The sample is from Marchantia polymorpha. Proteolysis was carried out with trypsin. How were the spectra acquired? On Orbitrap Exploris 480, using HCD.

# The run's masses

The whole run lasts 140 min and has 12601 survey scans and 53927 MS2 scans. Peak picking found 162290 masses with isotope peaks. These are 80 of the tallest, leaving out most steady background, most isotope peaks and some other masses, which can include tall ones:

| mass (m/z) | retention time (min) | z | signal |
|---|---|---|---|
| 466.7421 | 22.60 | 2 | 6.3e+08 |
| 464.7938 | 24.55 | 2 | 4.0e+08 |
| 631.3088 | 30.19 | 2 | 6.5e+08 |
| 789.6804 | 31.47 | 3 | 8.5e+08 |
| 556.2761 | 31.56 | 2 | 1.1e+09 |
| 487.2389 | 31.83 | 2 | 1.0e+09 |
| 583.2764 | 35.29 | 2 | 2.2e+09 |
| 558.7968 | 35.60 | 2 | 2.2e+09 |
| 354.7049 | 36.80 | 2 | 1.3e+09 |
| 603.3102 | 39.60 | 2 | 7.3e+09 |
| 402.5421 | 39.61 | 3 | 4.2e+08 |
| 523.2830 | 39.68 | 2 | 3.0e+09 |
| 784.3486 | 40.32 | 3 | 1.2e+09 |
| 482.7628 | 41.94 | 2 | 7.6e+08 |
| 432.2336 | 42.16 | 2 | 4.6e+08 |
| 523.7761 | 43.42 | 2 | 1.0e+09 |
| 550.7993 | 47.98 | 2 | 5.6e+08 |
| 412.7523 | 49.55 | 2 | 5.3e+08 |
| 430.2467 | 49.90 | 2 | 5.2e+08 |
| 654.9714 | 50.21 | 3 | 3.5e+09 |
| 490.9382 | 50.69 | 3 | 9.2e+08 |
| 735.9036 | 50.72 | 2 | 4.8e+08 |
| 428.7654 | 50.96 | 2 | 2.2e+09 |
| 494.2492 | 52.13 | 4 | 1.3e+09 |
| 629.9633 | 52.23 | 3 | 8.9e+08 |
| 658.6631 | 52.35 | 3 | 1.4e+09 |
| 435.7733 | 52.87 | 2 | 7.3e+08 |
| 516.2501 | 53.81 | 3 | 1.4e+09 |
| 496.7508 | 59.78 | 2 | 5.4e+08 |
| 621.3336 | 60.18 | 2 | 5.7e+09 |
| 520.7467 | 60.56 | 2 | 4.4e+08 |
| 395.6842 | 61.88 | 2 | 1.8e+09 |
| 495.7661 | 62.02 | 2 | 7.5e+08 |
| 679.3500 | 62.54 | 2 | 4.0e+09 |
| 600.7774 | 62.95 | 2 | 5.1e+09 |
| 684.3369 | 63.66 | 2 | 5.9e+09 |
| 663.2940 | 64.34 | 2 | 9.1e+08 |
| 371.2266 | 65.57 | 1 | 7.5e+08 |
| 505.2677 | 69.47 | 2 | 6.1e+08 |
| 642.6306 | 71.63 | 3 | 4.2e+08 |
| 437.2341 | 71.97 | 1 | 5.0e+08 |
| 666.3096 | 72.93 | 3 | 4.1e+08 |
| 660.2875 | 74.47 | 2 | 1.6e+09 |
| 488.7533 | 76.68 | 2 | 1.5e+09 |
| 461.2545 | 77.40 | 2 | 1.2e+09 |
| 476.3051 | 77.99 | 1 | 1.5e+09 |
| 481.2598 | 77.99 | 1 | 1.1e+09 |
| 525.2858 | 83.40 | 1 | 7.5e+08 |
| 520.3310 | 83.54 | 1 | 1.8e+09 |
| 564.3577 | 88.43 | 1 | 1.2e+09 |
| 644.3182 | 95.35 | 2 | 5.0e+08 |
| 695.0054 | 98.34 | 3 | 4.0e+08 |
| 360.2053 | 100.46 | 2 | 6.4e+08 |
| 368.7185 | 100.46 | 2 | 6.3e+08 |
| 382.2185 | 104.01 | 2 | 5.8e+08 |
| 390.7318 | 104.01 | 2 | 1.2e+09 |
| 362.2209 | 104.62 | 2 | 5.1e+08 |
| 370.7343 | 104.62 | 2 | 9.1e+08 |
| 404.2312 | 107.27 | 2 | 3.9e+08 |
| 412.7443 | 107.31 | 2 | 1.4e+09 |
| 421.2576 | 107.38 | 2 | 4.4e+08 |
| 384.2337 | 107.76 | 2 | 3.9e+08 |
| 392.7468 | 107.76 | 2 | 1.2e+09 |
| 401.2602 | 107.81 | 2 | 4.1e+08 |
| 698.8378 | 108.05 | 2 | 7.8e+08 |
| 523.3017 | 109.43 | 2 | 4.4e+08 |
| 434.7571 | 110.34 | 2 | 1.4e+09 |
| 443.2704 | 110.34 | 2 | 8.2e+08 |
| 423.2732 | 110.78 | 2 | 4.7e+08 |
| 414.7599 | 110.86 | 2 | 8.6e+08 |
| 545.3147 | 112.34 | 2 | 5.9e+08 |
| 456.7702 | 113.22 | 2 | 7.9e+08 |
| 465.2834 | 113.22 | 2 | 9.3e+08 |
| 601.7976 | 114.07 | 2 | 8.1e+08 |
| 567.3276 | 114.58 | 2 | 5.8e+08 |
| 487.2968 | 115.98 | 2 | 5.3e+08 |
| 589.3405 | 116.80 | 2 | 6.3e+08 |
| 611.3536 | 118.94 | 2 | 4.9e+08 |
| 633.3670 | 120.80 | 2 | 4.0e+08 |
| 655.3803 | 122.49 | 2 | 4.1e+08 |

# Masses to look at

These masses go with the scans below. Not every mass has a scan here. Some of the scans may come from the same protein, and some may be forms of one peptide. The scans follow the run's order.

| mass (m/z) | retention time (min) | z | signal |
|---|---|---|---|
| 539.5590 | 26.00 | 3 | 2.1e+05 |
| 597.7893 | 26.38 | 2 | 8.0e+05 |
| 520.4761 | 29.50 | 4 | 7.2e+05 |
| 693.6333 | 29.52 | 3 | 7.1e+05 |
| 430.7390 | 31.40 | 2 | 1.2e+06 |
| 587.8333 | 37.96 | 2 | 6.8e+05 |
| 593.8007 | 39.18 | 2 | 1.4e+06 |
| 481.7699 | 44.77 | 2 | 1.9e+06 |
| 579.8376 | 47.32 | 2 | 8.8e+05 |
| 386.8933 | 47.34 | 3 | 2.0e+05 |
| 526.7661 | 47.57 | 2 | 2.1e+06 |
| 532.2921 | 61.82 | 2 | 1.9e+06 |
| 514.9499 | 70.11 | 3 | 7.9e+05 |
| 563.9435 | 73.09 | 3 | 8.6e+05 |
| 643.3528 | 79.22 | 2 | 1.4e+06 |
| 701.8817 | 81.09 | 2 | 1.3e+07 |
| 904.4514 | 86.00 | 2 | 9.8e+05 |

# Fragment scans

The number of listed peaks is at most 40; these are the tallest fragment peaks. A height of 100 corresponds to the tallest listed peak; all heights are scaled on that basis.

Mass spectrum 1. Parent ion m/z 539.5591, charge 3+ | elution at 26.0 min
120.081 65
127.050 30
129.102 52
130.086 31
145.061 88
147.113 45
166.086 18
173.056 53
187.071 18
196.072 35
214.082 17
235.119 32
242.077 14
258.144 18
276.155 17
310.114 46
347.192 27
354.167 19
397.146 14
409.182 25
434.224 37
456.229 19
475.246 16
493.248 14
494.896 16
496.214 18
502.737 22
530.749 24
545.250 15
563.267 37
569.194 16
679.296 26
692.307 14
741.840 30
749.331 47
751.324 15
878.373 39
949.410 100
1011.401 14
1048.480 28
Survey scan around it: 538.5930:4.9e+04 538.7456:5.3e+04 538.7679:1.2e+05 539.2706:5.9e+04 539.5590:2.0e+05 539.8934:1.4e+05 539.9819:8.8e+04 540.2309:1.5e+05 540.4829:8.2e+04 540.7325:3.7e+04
First choice: DGSN[Deamidated]GHVAEGEESAEK
Confidence in the match: 95%
Labelled peaks: 949.410 -> y9 | 145.061 -> a2 | 173.056 -> b2 | 129.102 -> y1-H2O | 749.331 -> y7 | 310.114 -> N[Deamidated]GH internal | 147.113 -> y1 | 878.373 -> y8 | 434.224 -> y4 | 563.267 -> y5 | 130.086 -> y1-NH3 | 1048.480 -> y10 | 347.192 -> y3 | 679.296 -> y13^2 | 409.182 -> N[Deamidated]GHV internal | 258.144 -> y2-H2O | 187.071 -> EG internal | 276.155 -> y2 | 569.194 -> b6 | 751.324 -> y15^2 | 242.077 -> b3-H2O | 692.307 -> y6 | 397.146 -> SN[Deamidated]GH internal

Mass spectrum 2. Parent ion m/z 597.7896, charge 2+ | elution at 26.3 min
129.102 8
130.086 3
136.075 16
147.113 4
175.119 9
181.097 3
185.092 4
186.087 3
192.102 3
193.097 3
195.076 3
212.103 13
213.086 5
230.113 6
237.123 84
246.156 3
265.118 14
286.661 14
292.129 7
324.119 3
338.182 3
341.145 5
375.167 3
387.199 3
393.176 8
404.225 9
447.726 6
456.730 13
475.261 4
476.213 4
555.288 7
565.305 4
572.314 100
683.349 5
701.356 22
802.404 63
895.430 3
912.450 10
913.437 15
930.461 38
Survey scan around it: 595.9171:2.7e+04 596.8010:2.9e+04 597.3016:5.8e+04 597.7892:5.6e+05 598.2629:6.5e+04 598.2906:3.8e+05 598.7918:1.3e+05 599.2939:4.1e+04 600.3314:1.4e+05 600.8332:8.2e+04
First choice: TYQTEPAGTAR
Confidence in the match: 99%
Labelled peaks: 572.314 -> y6 | 237.123 -> a2 | 802.404 -> y8 | 930.461 -> y9 | 701.356 -> y7 | 136.075 -> imm. Y | 913.437 -> y9-NH3 | 286.661 -> y6^2 | 265.118 -> b2 | 212.103 -> QT-H2O internal | 456.730 -> y9-H2O^2 | 912.450 -> y9-H2O | 175.119 -> y1 | 404.225 -> y4 | 393.176 -> b3 | 292.129 -> YQ internal | 555.288 -> y6-NH3 | 230.113 -> QT internal | 683.349 -> y7-H2O | 475.261 -> y5 | 476.213 -> b4-H2O | 246.156 -> y2 | 375.167 -> b3-H2O | 387.199 -> y4-NH3

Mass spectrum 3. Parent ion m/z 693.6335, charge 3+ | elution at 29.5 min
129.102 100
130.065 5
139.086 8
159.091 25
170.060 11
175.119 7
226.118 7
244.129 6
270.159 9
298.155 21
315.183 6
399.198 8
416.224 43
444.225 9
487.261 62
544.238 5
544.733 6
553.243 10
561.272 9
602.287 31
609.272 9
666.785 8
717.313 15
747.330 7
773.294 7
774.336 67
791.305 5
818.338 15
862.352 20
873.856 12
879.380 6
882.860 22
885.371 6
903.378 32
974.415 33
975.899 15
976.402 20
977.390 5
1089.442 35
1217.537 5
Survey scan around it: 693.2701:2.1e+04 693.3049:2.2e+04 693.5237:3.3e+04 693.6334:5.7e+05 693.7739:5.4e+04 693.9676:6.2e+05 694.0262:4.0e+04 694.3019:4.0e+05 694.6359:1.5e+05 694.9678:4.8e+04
First choice: KWESTDDKDAEGDDAPSGR
Confidence in the match: 99%
Labelled peaks: 774.336 -> y8 | 487.261 -> y5 | 416.224 -> y4 | 1089.442 -> y11 | 974.415 -> y10 | 903.378 -> y9 | 602.287 -> y6 | 159.091 -> imm. W | 882.860 -> y17^2 | 298.155 -> b2-NH3 | 862.352 -> b7 | 976.402 -> y18^2 isotope | 818.338 -> y16^2 | 975.899 -> y18^2 | 717.313 -> y7 | 873.856 -> y17-H2O^2 | 553.243 -> b9^2 | 609.272 -> y12^2 | 444.225 -> b3 | 666.785 -> y13^2 | 399.198 -> y4-NH3 | 747.330 -> b6 | 175.119 -> y1 | 315.183 -> b2 | 885.371 -> y9-H2O | 244.129 -> DK internal | 544.733 -> b9-NH3^2 | 544.238 -> b9-H2O^2 | 1217.537 -> y12

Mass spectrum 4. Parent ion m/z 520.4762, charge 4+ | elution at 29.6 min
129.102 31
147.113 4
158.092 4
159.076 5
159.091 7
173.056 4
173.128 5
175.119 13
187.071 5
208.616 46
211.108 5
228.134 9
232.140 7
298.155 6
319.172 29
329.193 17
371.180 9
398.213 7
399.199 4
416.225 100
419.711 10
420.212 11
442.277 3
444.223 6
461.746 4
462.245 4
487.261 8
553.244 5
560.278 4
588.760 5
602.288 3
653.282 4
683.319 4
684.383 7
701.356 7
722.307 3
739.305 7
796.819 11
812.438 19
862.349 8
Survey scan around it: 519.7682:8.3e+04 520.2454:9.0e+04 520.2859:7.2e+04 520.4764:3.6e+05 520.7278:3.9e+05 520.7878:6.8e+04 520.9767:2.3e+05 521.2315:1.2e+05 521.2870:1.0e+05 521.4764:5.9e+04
The same neutral mass as scan 3, at another charge and at about the same time. The peaks in common include that scan's b3, b7, b9^2, y1, y4, y5 and y6.
First choice: KWESTDDKDAEGDDAPSGR
Confidence in the match: 99%
Labelled peaks: 416.225 -> y4 | 208.616 -> y4^2 | 319.172 -> y3 | 175.119 -> y1 | 796.819 -> b14^2 | 487.261 -> y5 | 862.349 -> b7 | 739.305 -> b13^2 | 398.213 -> y4-H2O | 232.140 -> y2 | 159.091 -> imm. W | 298.155 -> b2-NH3 | 444.223 -> b3 | 187.071 -> DA internal | 553.244 -> b9^2 | 588.760 -> b10^2 | 159.076 -> DA-CO internal | 173.056 -> GD internal | 158.092 -> b2^2 | 399.199 -> y4-NH3 | 653.282 -> b11^2 | 602.288 -> y6

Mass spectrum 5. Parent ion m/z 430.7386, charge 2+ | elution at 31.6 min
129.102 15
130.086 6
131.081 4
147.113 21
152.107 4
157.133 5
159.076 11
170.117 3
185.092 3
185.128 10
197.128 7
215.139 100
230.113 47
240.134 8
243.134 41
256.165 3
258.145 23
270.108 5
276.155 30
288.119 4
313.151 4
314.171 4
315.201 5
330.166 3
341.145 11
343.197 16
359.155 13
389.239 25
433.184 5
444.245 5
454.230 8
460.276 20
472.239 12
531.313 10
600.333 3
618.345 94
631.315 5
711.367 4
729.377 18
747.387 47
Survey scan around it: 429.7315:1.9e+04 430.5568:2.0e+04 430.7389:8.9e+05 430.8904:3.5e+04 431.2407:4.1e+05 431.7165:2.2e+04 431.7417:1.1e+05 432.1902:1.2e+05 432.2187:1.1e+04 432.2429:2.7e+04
First choice: LESAALEK
Confidence in the match: 99%
Labelled peaks: 215.139 -> a2 | 618.345 -> y6 | 747.387 -> y7 | 230.113 -> SAA internal | 243.134 -> b2 | 276.155 -> y2 | 389.239 -> y3 | 258.145 -> y2-H2O | 147.113 -> y1 | 460.276 -> y4 | 729.377 -> y7-H2O | 343.197 -> SAAL internal | 129.102 -> y1-H2O | 359.155 -> ESAA internal | 472.239 -> b5 | 159.076 -> SA internal | 531.313 -> y5 | 185.128 -> AL internal | 454.230 -> b5-H2O | 130.086 -> y1-NH3 | 444.245 -> a5 | 270.108 -> ESA-H2O internal | 157.133 -> AL-CO internal | 131.081 -> SA-CO internal | 288.119 -> ESA internal | 314.171 -> ALE internal | 600.333 -> y6-H2O | 256.165 -> AAL internal | 330.166 -> b3

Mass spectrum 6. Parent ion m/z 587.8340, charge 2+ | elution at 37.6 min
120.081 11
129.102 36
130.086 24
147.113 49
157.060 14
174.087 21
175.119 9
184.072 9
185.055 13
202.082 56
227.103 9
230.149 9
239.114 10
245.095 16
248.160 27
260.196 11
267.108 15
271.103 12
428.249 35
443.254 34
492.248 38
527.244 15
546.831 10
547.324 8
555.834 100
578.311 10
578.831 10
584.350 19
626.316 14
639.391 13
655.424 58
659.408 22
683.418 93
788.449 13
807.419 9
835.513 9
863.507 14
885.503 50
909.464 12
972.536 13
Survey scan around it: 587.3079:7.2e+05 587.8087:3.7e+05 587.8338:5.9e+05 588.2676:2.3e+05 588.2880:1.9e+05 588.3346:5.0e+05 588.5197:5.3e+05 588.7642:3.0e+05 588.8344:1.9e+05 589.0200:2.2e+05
First choice: RNLVTVPM[Oxidation]TK
Confidence in the match: 90%
Labelled peaks: 555.834 -> precursor-CH4SO^2 | 683.418 -> b6 | 655.424 -> a6 | 147.113 -> y1 | 492.248 -> y4 | 129.102 -> y1-H2O | 428.249 -> y4-CH4SO | 248.160 -> y2 | 130.086 -> y1-NH3 | 584.350 -> b5 | 863.507 -> b8-CH4SO | 578.831 -> precursor-H2O^2 | 230.149 -> y2-H2O

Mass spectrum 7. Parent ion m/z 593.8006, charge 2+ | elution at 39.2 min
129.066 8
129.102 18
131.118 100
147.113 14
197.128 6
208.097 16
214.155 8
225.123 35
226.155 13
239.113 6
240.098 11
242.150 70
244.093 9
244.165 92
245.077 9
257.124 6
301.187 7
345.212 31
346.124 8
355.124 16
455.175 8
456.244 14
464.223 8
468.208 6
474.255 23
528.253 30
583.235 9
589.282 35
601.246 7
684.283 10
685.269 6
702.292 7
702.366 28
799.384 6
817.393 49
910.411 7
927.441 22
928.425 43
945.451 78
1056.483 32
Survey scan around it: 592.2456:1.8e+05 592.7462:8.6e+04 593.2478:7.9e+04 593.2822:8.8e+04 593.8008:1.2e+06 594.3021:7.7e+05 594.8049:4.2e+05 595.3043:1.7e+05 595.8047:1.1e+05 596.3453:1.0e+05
First choice: LQQDLDETPK
Confidence in the match: 99%
Labelled peaks: 244.165 -> y2 | 945.451 -> y8 | 242.150 -> b2 | 817.393 -> y7 | 928.425 -> y8-NH3 | 225.123 -> b2-NH3 | 589.282 -> y5 | 1056.483 -> y9-NH3 | 345.212 -> y3 | 528.253 -> y9-H2O^2 | 702.366 -> y6 | 474.255 -> y4 | 927.441 -> y8-H2O | 129.102 -> y1-H2O | 147.113 -> y1 | 456.244 -> y4-H2O | 226.155 -> y2-H2O | 245.077 -> DE internal | 244.093 -> QD internal | 464.223 -> y8-H2O^2 | 214.155 -> a2 | 346.124 -> DET internal | 257.124 -> QQ internal | 799.384 -> y7-H2O | 468.208 -> b4-NH3

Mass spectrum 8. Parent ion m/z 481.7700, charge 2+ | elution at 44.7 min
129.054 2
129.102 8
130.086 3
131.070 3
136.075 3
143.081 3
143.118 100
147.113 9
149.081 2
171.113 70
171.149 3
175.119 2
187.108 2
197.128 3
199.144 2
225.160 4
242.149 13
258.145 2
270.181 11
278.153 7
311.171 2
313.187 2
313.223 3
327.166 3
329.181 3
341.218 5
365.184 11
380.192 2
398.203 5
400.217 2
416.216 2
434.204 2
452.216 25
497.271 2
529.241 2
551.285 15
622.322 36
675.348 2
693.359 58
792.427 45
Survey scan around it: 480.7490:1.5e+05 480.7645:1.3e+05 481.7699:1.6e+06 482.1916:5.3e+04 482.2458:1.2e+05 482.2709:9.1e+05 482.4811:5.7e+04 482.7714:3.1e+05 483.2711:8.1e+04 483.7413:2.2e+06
First choice: AVVAAVSSMK
Confidence in the match: 99%
Labelled peaks: 143.118 -> a2 | 171.113 -> b2 | 693.359 -> y7 | 792.427 -> y8 | 622.322 -> y6 | 452.216 -> y4 | 551.285 -> y5 | 242.149 -> VAA internal | 270.181 -> b3 | 365.184 -> y3 | 147.113 -> y1 | 129.102 -> y1-H2O | 278.153 -> y2 | 341.218 -> b4 | 171.149 -> VV-CO internal | 130.086 -> y1-NH3 | 329.181 -> AAVS internal | 313.223 -> a4 | 143.081 -> AA internal | 199.144 -> VV internal | 675.348 -> y7-H2O | 434.204 -> y4-H2O | 187.108 -> VS internal | 258.145 -> AVS internal

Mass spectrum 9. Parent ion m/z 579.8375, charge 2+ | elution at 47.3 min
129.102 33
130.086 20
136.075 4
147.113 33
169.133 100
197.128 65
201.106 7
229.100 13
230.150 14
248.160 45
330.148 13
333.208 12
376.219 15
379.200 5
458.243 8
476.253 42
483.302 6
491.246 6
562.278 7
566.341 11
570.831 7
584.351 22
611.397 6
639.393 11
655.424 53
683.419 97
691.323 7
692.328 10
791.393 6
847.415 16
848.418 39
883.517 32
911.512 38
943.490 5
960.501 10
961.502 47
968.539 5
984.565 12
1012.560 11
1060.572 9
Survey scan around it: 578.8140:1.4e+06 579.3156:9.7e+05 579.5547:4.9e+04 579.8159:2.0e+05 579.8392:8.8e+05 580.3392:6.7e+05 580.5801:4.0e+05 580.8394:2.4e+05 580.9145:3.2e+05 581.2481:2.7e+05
Compared with scan 6, the neutral mass is about 15.99 Da lighter. The peaks in common include that scan's b5, b6, y1 and y2. Moved by the same mass: that scan's y4 to 476.253.
First choice: RNLVTVPMTK
Confidence in the match: 99%
Labelled peaks: 169.133 -> VP-CO internal | 683.419 -> b6 | 197.128 -> VP internal | 655.424 -> a6 | 248.160 -> y2 | 476.253 -> y4 | 911.512 -> b8 | 147.113 -> y1 | 129.102 -> y1-H2O | 883.517 -> a8 | 584.351 -> b5 | 130.086 -> y1-NH3 | 230.150 -> y2-H2O | 330.148 -> PMT internal | 229.100 -> PM internal | 333.208 -> b6-H2O^2 | 984.565 -> a9 | 566.341 -> b5-H2O | 1012.560 -> b9 | 458.243 -> y4-H2O | 570.831 -> precursor-H2O^2 | 201.106 -> PM-CO internal | 483.302 -> b4 | 379.200 -> y3

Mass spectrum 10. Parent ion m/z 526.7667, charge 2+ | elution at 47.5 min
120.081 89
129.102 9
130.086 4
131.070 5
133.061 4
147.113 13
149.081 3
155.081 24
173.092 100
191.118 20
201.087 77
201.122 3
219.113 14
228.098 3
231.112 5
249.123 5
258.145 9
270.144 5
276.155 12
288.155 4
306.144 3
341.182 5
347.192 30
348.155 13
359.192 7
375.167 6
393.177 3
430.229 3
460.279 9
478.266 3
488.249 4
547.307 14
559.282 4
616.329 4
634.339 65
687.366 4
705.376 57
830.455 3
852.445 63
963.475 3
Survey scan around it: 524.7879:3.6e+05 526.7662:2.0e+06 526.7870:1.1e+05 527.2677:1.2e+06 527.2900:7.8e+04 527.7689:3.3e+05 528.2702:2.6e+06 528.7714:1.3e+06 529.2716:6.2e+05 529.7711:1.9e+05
First choice: AEFASSIAEK
Confidence in the match: 99%
Labelled peaks: 173.092 -> a2 | 120.081 -> imm. F | 201.087 -> b2 | 634.339 -> y6 | 852.445 -> y8 | 705.376 -> y7 | 347.192 -> y3 | 191.118 -> FA-CO internal | 219.113 -> FA internal | 547.307 -> y5 | 147.113 -> y1 | 348.155 -> b3 | 276.155 -> y2 | 129.102 -> y1-H2O | 258.145 -> y2-H2O | 460.279 -> y4 | 359.192 -> ASSI internal | 270.144 -> SSI-H2O internal | 130.086 -> y1-NH3 | 687.366 -> y7-H2O | 288.155 -> SSI internal | 616.329 -> y6-H2O | 393.177 -> FASS internal | 963.475 -> y9-H2O | 201.122 -> SI internal | 306.144 -> FAS internal

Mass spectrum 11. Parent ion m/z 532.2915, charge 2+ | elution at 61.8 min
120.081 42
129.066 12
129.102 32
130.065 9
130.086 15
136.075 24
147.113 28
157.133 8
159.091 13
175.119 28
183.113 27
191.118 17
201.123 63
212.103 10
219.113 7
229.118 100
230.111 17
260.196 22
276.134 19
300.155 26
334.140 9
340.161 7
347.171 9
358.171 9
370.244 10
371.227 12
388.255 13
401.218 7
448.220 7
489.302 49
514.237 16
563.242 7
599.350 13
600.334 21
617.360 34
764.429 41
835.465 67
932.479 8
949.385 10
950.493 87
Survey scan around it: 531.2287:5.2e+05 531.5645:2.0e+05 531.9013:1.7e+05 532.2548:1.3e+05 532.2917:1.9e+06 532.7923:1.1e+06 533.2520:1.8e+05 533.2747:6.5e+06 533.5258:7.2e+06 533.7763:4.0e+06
First choice: IDAFQTQLK
Confidence in the match: 99%
Labelled peaks: 229.118 -> b2 | 950.493 -> y8 | 835.465 -> y7 | 201.123 -> a2 | 489.302 -> y4 | 120.081 -> imm. F | 764.429 -> y6 | 617.360 -> y5 | 129.102 -> y1-H2O | 147.113 -> y1 | 300.155 -> b3 | 260.196 -> y2 | 600.334 -> y5-NH3 | 276.134 -> FQ internal | 191.118 -> AF-CO internal | 230.111 -> QT internal | 130.086 -> y1-NH3 | 388.255 -> y3 | 599.350 -> y5-H2O | 371.227 -> y3-NH3 | 212.103 -> QT-H2O internal | 370.244 -> y3-H2O | 358.171 -> QTQ internal | 347.171 -> AFQ internal | 334.140 -> DAF internal | 932.479 -> y8-H2O | 219.113 -> AF internal | 340.161 -> QTQ-H2O internal | 448.220 -> AFQT internal

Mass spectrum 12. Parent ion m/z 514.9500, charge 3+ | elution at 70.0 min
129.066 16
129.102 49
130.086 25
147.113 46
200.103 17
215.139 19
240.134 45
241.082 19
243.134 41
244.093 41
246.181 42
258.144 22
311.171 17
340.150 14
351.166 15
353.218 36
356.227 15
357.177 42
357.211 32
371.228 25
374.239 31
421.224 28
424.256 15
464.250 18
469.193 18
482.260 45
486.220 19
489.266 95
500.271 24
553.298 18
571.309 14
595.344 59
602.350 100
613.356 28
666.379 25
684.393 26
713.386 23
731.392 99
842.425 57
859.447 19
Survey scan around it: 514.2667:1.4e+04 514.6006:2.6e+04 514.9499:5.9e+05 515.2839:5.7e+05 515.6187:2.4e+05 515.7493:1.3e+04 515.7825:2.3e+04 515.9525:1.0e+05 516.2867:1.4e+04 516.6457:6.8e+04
First choice: EKIELAQELDQVK
Confidence in the match: 99%
Labelled peaks: 602.350 -> y5 | 731.392 -> y6 | 489.266 -> y4 | 595.344 -> b5-H2O | 842.425 -> y7-NH3 | 129.102 -> y1-H2O | 147.113 -> y1 | 482.260 -> b4-H2O | 240.134 -> b2-H2O | 246.181 -> y2 | 357.177 -> LDQ internal | 244.093 -> DQ internal | 243.134 -> IE internal | 353.218 -> b3-H2O | 357.211 -> y3-NH3 | 374.239 -> y3 | 421.224 -> y7-H2O^2 | 613.356 -> b5 | 684.393 -> b6 | 130.086 -> y1-NH3 | 371.228 -> b3 | 666.379 -> b6-H2O | 500.271 -> b4 | 713.386 -> y6-H2O | 258.144 -> b2 | 859.447 -> y7 | 486.220 -> QELD internal | 215.139 -> IE-CO internal | 200.103 -> AQ internal | 356.227 -> y3-H2O

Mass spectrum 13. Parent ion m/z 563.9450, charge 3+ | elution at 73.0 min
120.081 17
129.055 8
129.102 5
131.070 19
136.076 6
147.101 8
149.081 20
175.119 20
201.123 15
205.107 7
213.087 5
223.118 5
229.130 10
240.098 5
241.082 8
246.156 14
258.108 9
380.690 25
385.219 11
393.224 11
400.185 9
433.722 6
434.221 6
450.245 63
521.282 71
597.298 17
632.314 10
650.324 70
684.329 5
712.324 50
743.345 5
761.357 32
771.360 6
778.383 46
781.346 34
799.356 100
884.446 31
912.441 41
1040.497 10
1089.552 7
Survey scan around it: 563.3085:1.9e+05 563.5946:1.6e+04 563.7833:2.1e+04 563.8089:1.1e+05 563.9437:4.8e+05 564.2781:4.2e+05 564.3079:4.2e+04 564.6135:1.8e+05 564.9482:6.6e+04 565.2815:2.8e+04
First choice: DLRPDDSLQEAGFAR
Confidence in the match: 99%
Labelled peaks: 799.356 -> b7 | 521.282 -> y5 | 650.324 -> y6 | 450.245 -> y4 | 712.324 -> b6 | 778.383 -> y7 | 912.441 -> b8 | 781.346 -> b7-H2O | 761.357 -> y7-NH3 | 884.446 -> a8 | 380.690 -> y7-H2O^2 | 175.119 -> y1 | 120.081 -> imm. F | 597.298 -> b5 | 201.123 -> a2 | 246.156 -> y2 | 385.219 -> b3 | 393.224 -> y3 | 1040.497 -> b9 | 229.130 -> y2-NH3 | 632.314 -> y6-H2O | 258.108 -> QE internal | 400.185 -> b7^2 | 771.360 -> a7 | 684.329 -> a6 | 240.098 -> QE-H2O internal | 213.087 -> PD internal

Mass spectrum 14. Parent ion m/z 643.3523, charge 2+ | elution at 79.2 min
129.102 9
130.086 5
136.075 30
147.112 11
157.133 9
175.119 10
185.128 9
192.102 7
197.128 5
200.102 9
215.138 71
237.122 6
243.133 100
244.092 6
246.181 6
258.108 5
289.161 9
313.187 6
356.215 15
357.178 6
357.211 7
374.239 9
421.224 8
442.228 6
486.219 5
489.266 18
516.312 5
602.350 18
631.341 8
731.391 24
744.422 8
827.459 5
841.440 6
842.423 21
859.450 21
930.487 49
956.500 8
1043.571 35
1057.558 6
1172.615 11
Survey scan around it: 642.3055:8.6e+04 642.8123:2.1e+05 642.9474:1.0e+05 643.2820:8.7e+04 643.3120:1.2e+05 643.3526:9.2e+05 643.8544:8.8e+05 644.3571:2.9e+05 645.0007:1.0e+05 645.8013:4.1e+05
Against scan 12, the neutral mass is about 257.14 Da lighter. Shared peaks include scan 12's y1, y2, y3, y4, y5, y6 and y7. Shifted by that mass: that scan's b4 to 243.133 (b2 here), b5 to 356.215 (b3 here).
First choice: IELAQELDQVK
Confidence in the match: 99%
Labelled peaks: 243.133 -> b2 | 215.138 -> a2 | 930.487 -> y8 | 1043.571 -> y9 | 731.391 -> y6 | 859.450 -> y7 | 842.423 -> y7-NH3 | 602.350 -> y5 | 489.266 -> y4 | 356.215 -> b3 | 147.112 -> y1 | 1172.615 -> y10 | 374.239 -> y3 | 129.102 -> y1-H2O | 157.133 -> LA-CO internal | 200.102 -> AQ internal | 185.128 -> LA internal | 421.224 -> y7-H2O^2 | 357.211 -> y3-NH3 | 244.092 -> DQ internal | 246.181 -> y2 | 357.178 -> LDQ internal | 313.187 -> LAQ internal | 841.440 -> y7-H2O | 442.228 -> ELAQ internal | 258.108 -> QE internal | 486.219 -> QELD internal | 130.086 -> y1-NH3

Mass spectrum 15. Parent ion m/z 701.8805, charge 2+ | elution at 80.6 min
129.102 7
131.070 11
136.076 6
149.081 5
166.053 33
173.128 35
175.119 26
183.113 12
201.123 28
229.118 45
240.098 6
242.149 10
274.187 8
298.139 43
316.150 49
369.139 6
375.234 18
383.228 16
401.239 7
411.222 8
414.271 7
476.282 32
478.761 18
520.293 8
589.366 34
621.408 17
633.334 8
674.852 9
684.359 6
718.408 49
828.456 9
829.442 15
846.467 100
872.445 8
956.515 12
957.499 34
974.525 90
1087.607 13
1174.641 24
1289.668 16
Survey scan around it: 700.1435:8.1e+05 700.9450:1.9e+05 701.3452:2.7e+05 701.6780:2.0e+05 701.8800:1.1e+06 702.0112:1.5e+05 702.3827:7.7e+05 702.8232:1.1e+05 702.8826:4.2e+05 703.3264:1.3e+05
First choice: LDSLQQELTTVR
Confidence in the match: 99%
Labelled peaks: 846.467 -> y7 | 974.525 -> y8 | 718.408 -> y6 | 316.150 -> b3 | 229.118 -> b2 | 298.139 -> b3-H2O | 589.366 -> y5 | 957.499 -> y8-NH3 | 476.282 -> y4 | 201.123 -> a2 | 175.119 -> y1 | 1174.641 -> y10 | 375.234 -> y3 | 478.761 -> y8-H2O^2 | 1289.668 -> y11 | 829.442 -> y7-NH3 | 1087.607 -> y9 | 956.515 -> y8-H2O | 242.149 -> LQ internal | 828.456 -> y7-H2O | 411.222 -> b4-H2O | 274.187 -> y2

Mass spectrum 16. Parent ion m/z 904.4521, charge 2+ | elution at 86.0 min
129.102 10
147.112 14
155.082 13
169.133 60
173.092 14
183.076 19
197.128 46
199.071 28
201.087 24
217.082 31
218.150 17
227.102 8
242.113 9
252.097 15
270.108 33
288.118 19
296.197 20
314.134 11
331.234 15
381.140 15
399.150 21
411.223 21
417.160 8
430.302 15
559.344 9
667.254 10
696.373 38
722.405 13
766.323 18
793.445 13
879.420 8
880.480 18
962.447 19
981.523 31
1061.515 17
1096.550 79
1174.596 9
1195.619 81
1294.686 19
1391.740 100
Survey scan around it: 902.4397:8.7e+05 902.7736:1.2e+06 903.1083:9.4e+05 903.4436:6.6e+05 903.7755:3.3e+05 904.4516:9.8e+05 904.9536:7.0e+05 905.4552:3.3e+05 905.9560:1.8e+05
First choice: EASEPVVDTSAYEVLAK
Confidence in the match: 99%
Labelled peaks: 1391.740 -> y13 | 1195.619 -> y11 | 1096.550 -> y10 | 169.133 -> PV-CO internal | 197.128 -> PV internal | 696.373 -> y13^2 | 270.108 -> b3-H2O | 981.523 -> y9 | 217.082 -> SE internal | 199.071 -> SE-H2O internal | 201.087 -> b2 | 411.223 -> PVVD internal | 399.150 -> b4-H2O | 296.197 -> PVV internal | 288.118 -> b3 | 1294.686 -> y12 | 183.076 -> b2-H2O | 880.480 -> y8 | 218.150 -> y2 | 430.302 -> y4 | 331.234 -> y3 | 173.092 -> a2 | 147.112 -> y1 | 722.405 -> y6 | 793.445 -> y7 | 314.134 -> SEP internal | 129.102 -> y1-H2O | 559.344 -> y5 | 417.160 -> b4 | 227.102 -> EP internal

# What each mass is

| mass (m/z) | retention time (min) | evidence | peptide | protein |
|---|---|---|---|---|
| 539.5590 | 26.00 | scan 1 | DGSN[Deamidated]GHVAEGEESAEK | Uncharacterized protein (A0A176VYD1) |
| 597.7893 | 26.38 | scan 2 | TYQTEPAGTAR | GB1/RHD3-type G domain-containing protein (A0AAF6BDQ5) |
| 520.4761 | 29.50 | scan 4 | KWESTDDKDAEGDDAPSGR | Small ribosomal subunit protein uS5c (A0A176WU79) |
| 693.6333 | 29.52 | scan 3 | KWESTDDKDAEGDDAPSGR | Small ribosomal subunit protein uS5c (A0A176WU79) |
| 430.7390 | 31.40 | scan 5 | LESAALEK | Uncharacterized protein (A0A176VYD1) |
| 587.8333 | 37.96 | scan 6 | RNLVTVPM[Oxidation]TK | Small ribosomal subunit protein uS5c (A0A176WU79) |
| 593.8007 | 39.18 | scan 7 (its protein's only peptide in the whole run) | LQQDLDETPK | Tubby C-terminal domain-containing protein (A0AAF6BNH0) (rests on one peptide) |
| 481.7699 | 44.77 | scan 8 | AVVAAVSSMK | Small ribosomal subunit protein uS5c (A0A176WU79) |
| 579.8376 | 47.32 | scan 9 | RNLVTVPMTK | Small ribosomal subunit protein uS5c (A0A176WU79) |
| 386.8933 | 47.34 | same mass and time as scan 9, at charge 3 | RNLVTVPMTK | Small ribosomal subunit protein uS5c (A0A176WU79) |
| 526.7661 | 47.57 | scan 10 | AEFASSIAEK | GB1/RHD3-type G domain-containing protein (A0AAF6BDQ5) |
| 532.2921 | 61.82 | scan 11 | IDAFQTQLK | isoleucine--tRNA ligase (A0A176VR60) |
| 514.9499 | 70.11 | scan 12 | EKIELAQELDQVK | GB1/RHD3-type G domain-containing protein (A0AAF6BDQ5) |
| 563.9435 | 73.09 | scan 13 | DLRPDDSLQEAGFAR | isoleucine--tRNA ligase (A0A176VR60) |
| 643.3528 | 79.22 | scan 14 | IELAQELDQVK | GB1/RHD3-type G domain-containing protein (A0AAF6BDQ5) |
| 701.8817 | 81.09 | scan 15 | LDSLQQELTTVR | GB1/RHD3-type G domain-containing protein (A0AAF6BDQ5) |
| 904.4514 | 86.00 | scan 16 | EASEPVVDTSAYEVLAK | isoleucine--tRNA ligase (A0A176VR60) |

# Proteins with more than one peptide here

- Scans 1 and 5: 2 peptides of Uncharacterized protein (AXG93_4620s2180, A0A176VYD1). These scans cover residues 45-52 and 82-97 of its 633 residues.
- Scans 2, 10, 12, 14 and 15: 5 peptides of GB1/RHD3-type G domain-containing protein (Mp_5g01230, A0AAF6BDQ5). These scans cover residues 703-712, 862-874, 948-959 and 971-981 of its 1095 residues.
- Scans 3, 4, 6, 8 and 9: 3 peptides of Small ribosomal subunit protein uS5c (AXG93_4346s1010, A0A176WU79). These scans cover residues 110-128, 213-222 and 284-293 of its 311 residues.
- Scans 11, 13 and 16: 3 peptides of isoleucine--tRNA ligase (AXG93_1660s1380, A0A176VR60). These scans cover residues 110-118, 389-405 and 1055-1069 of its 1230 residues.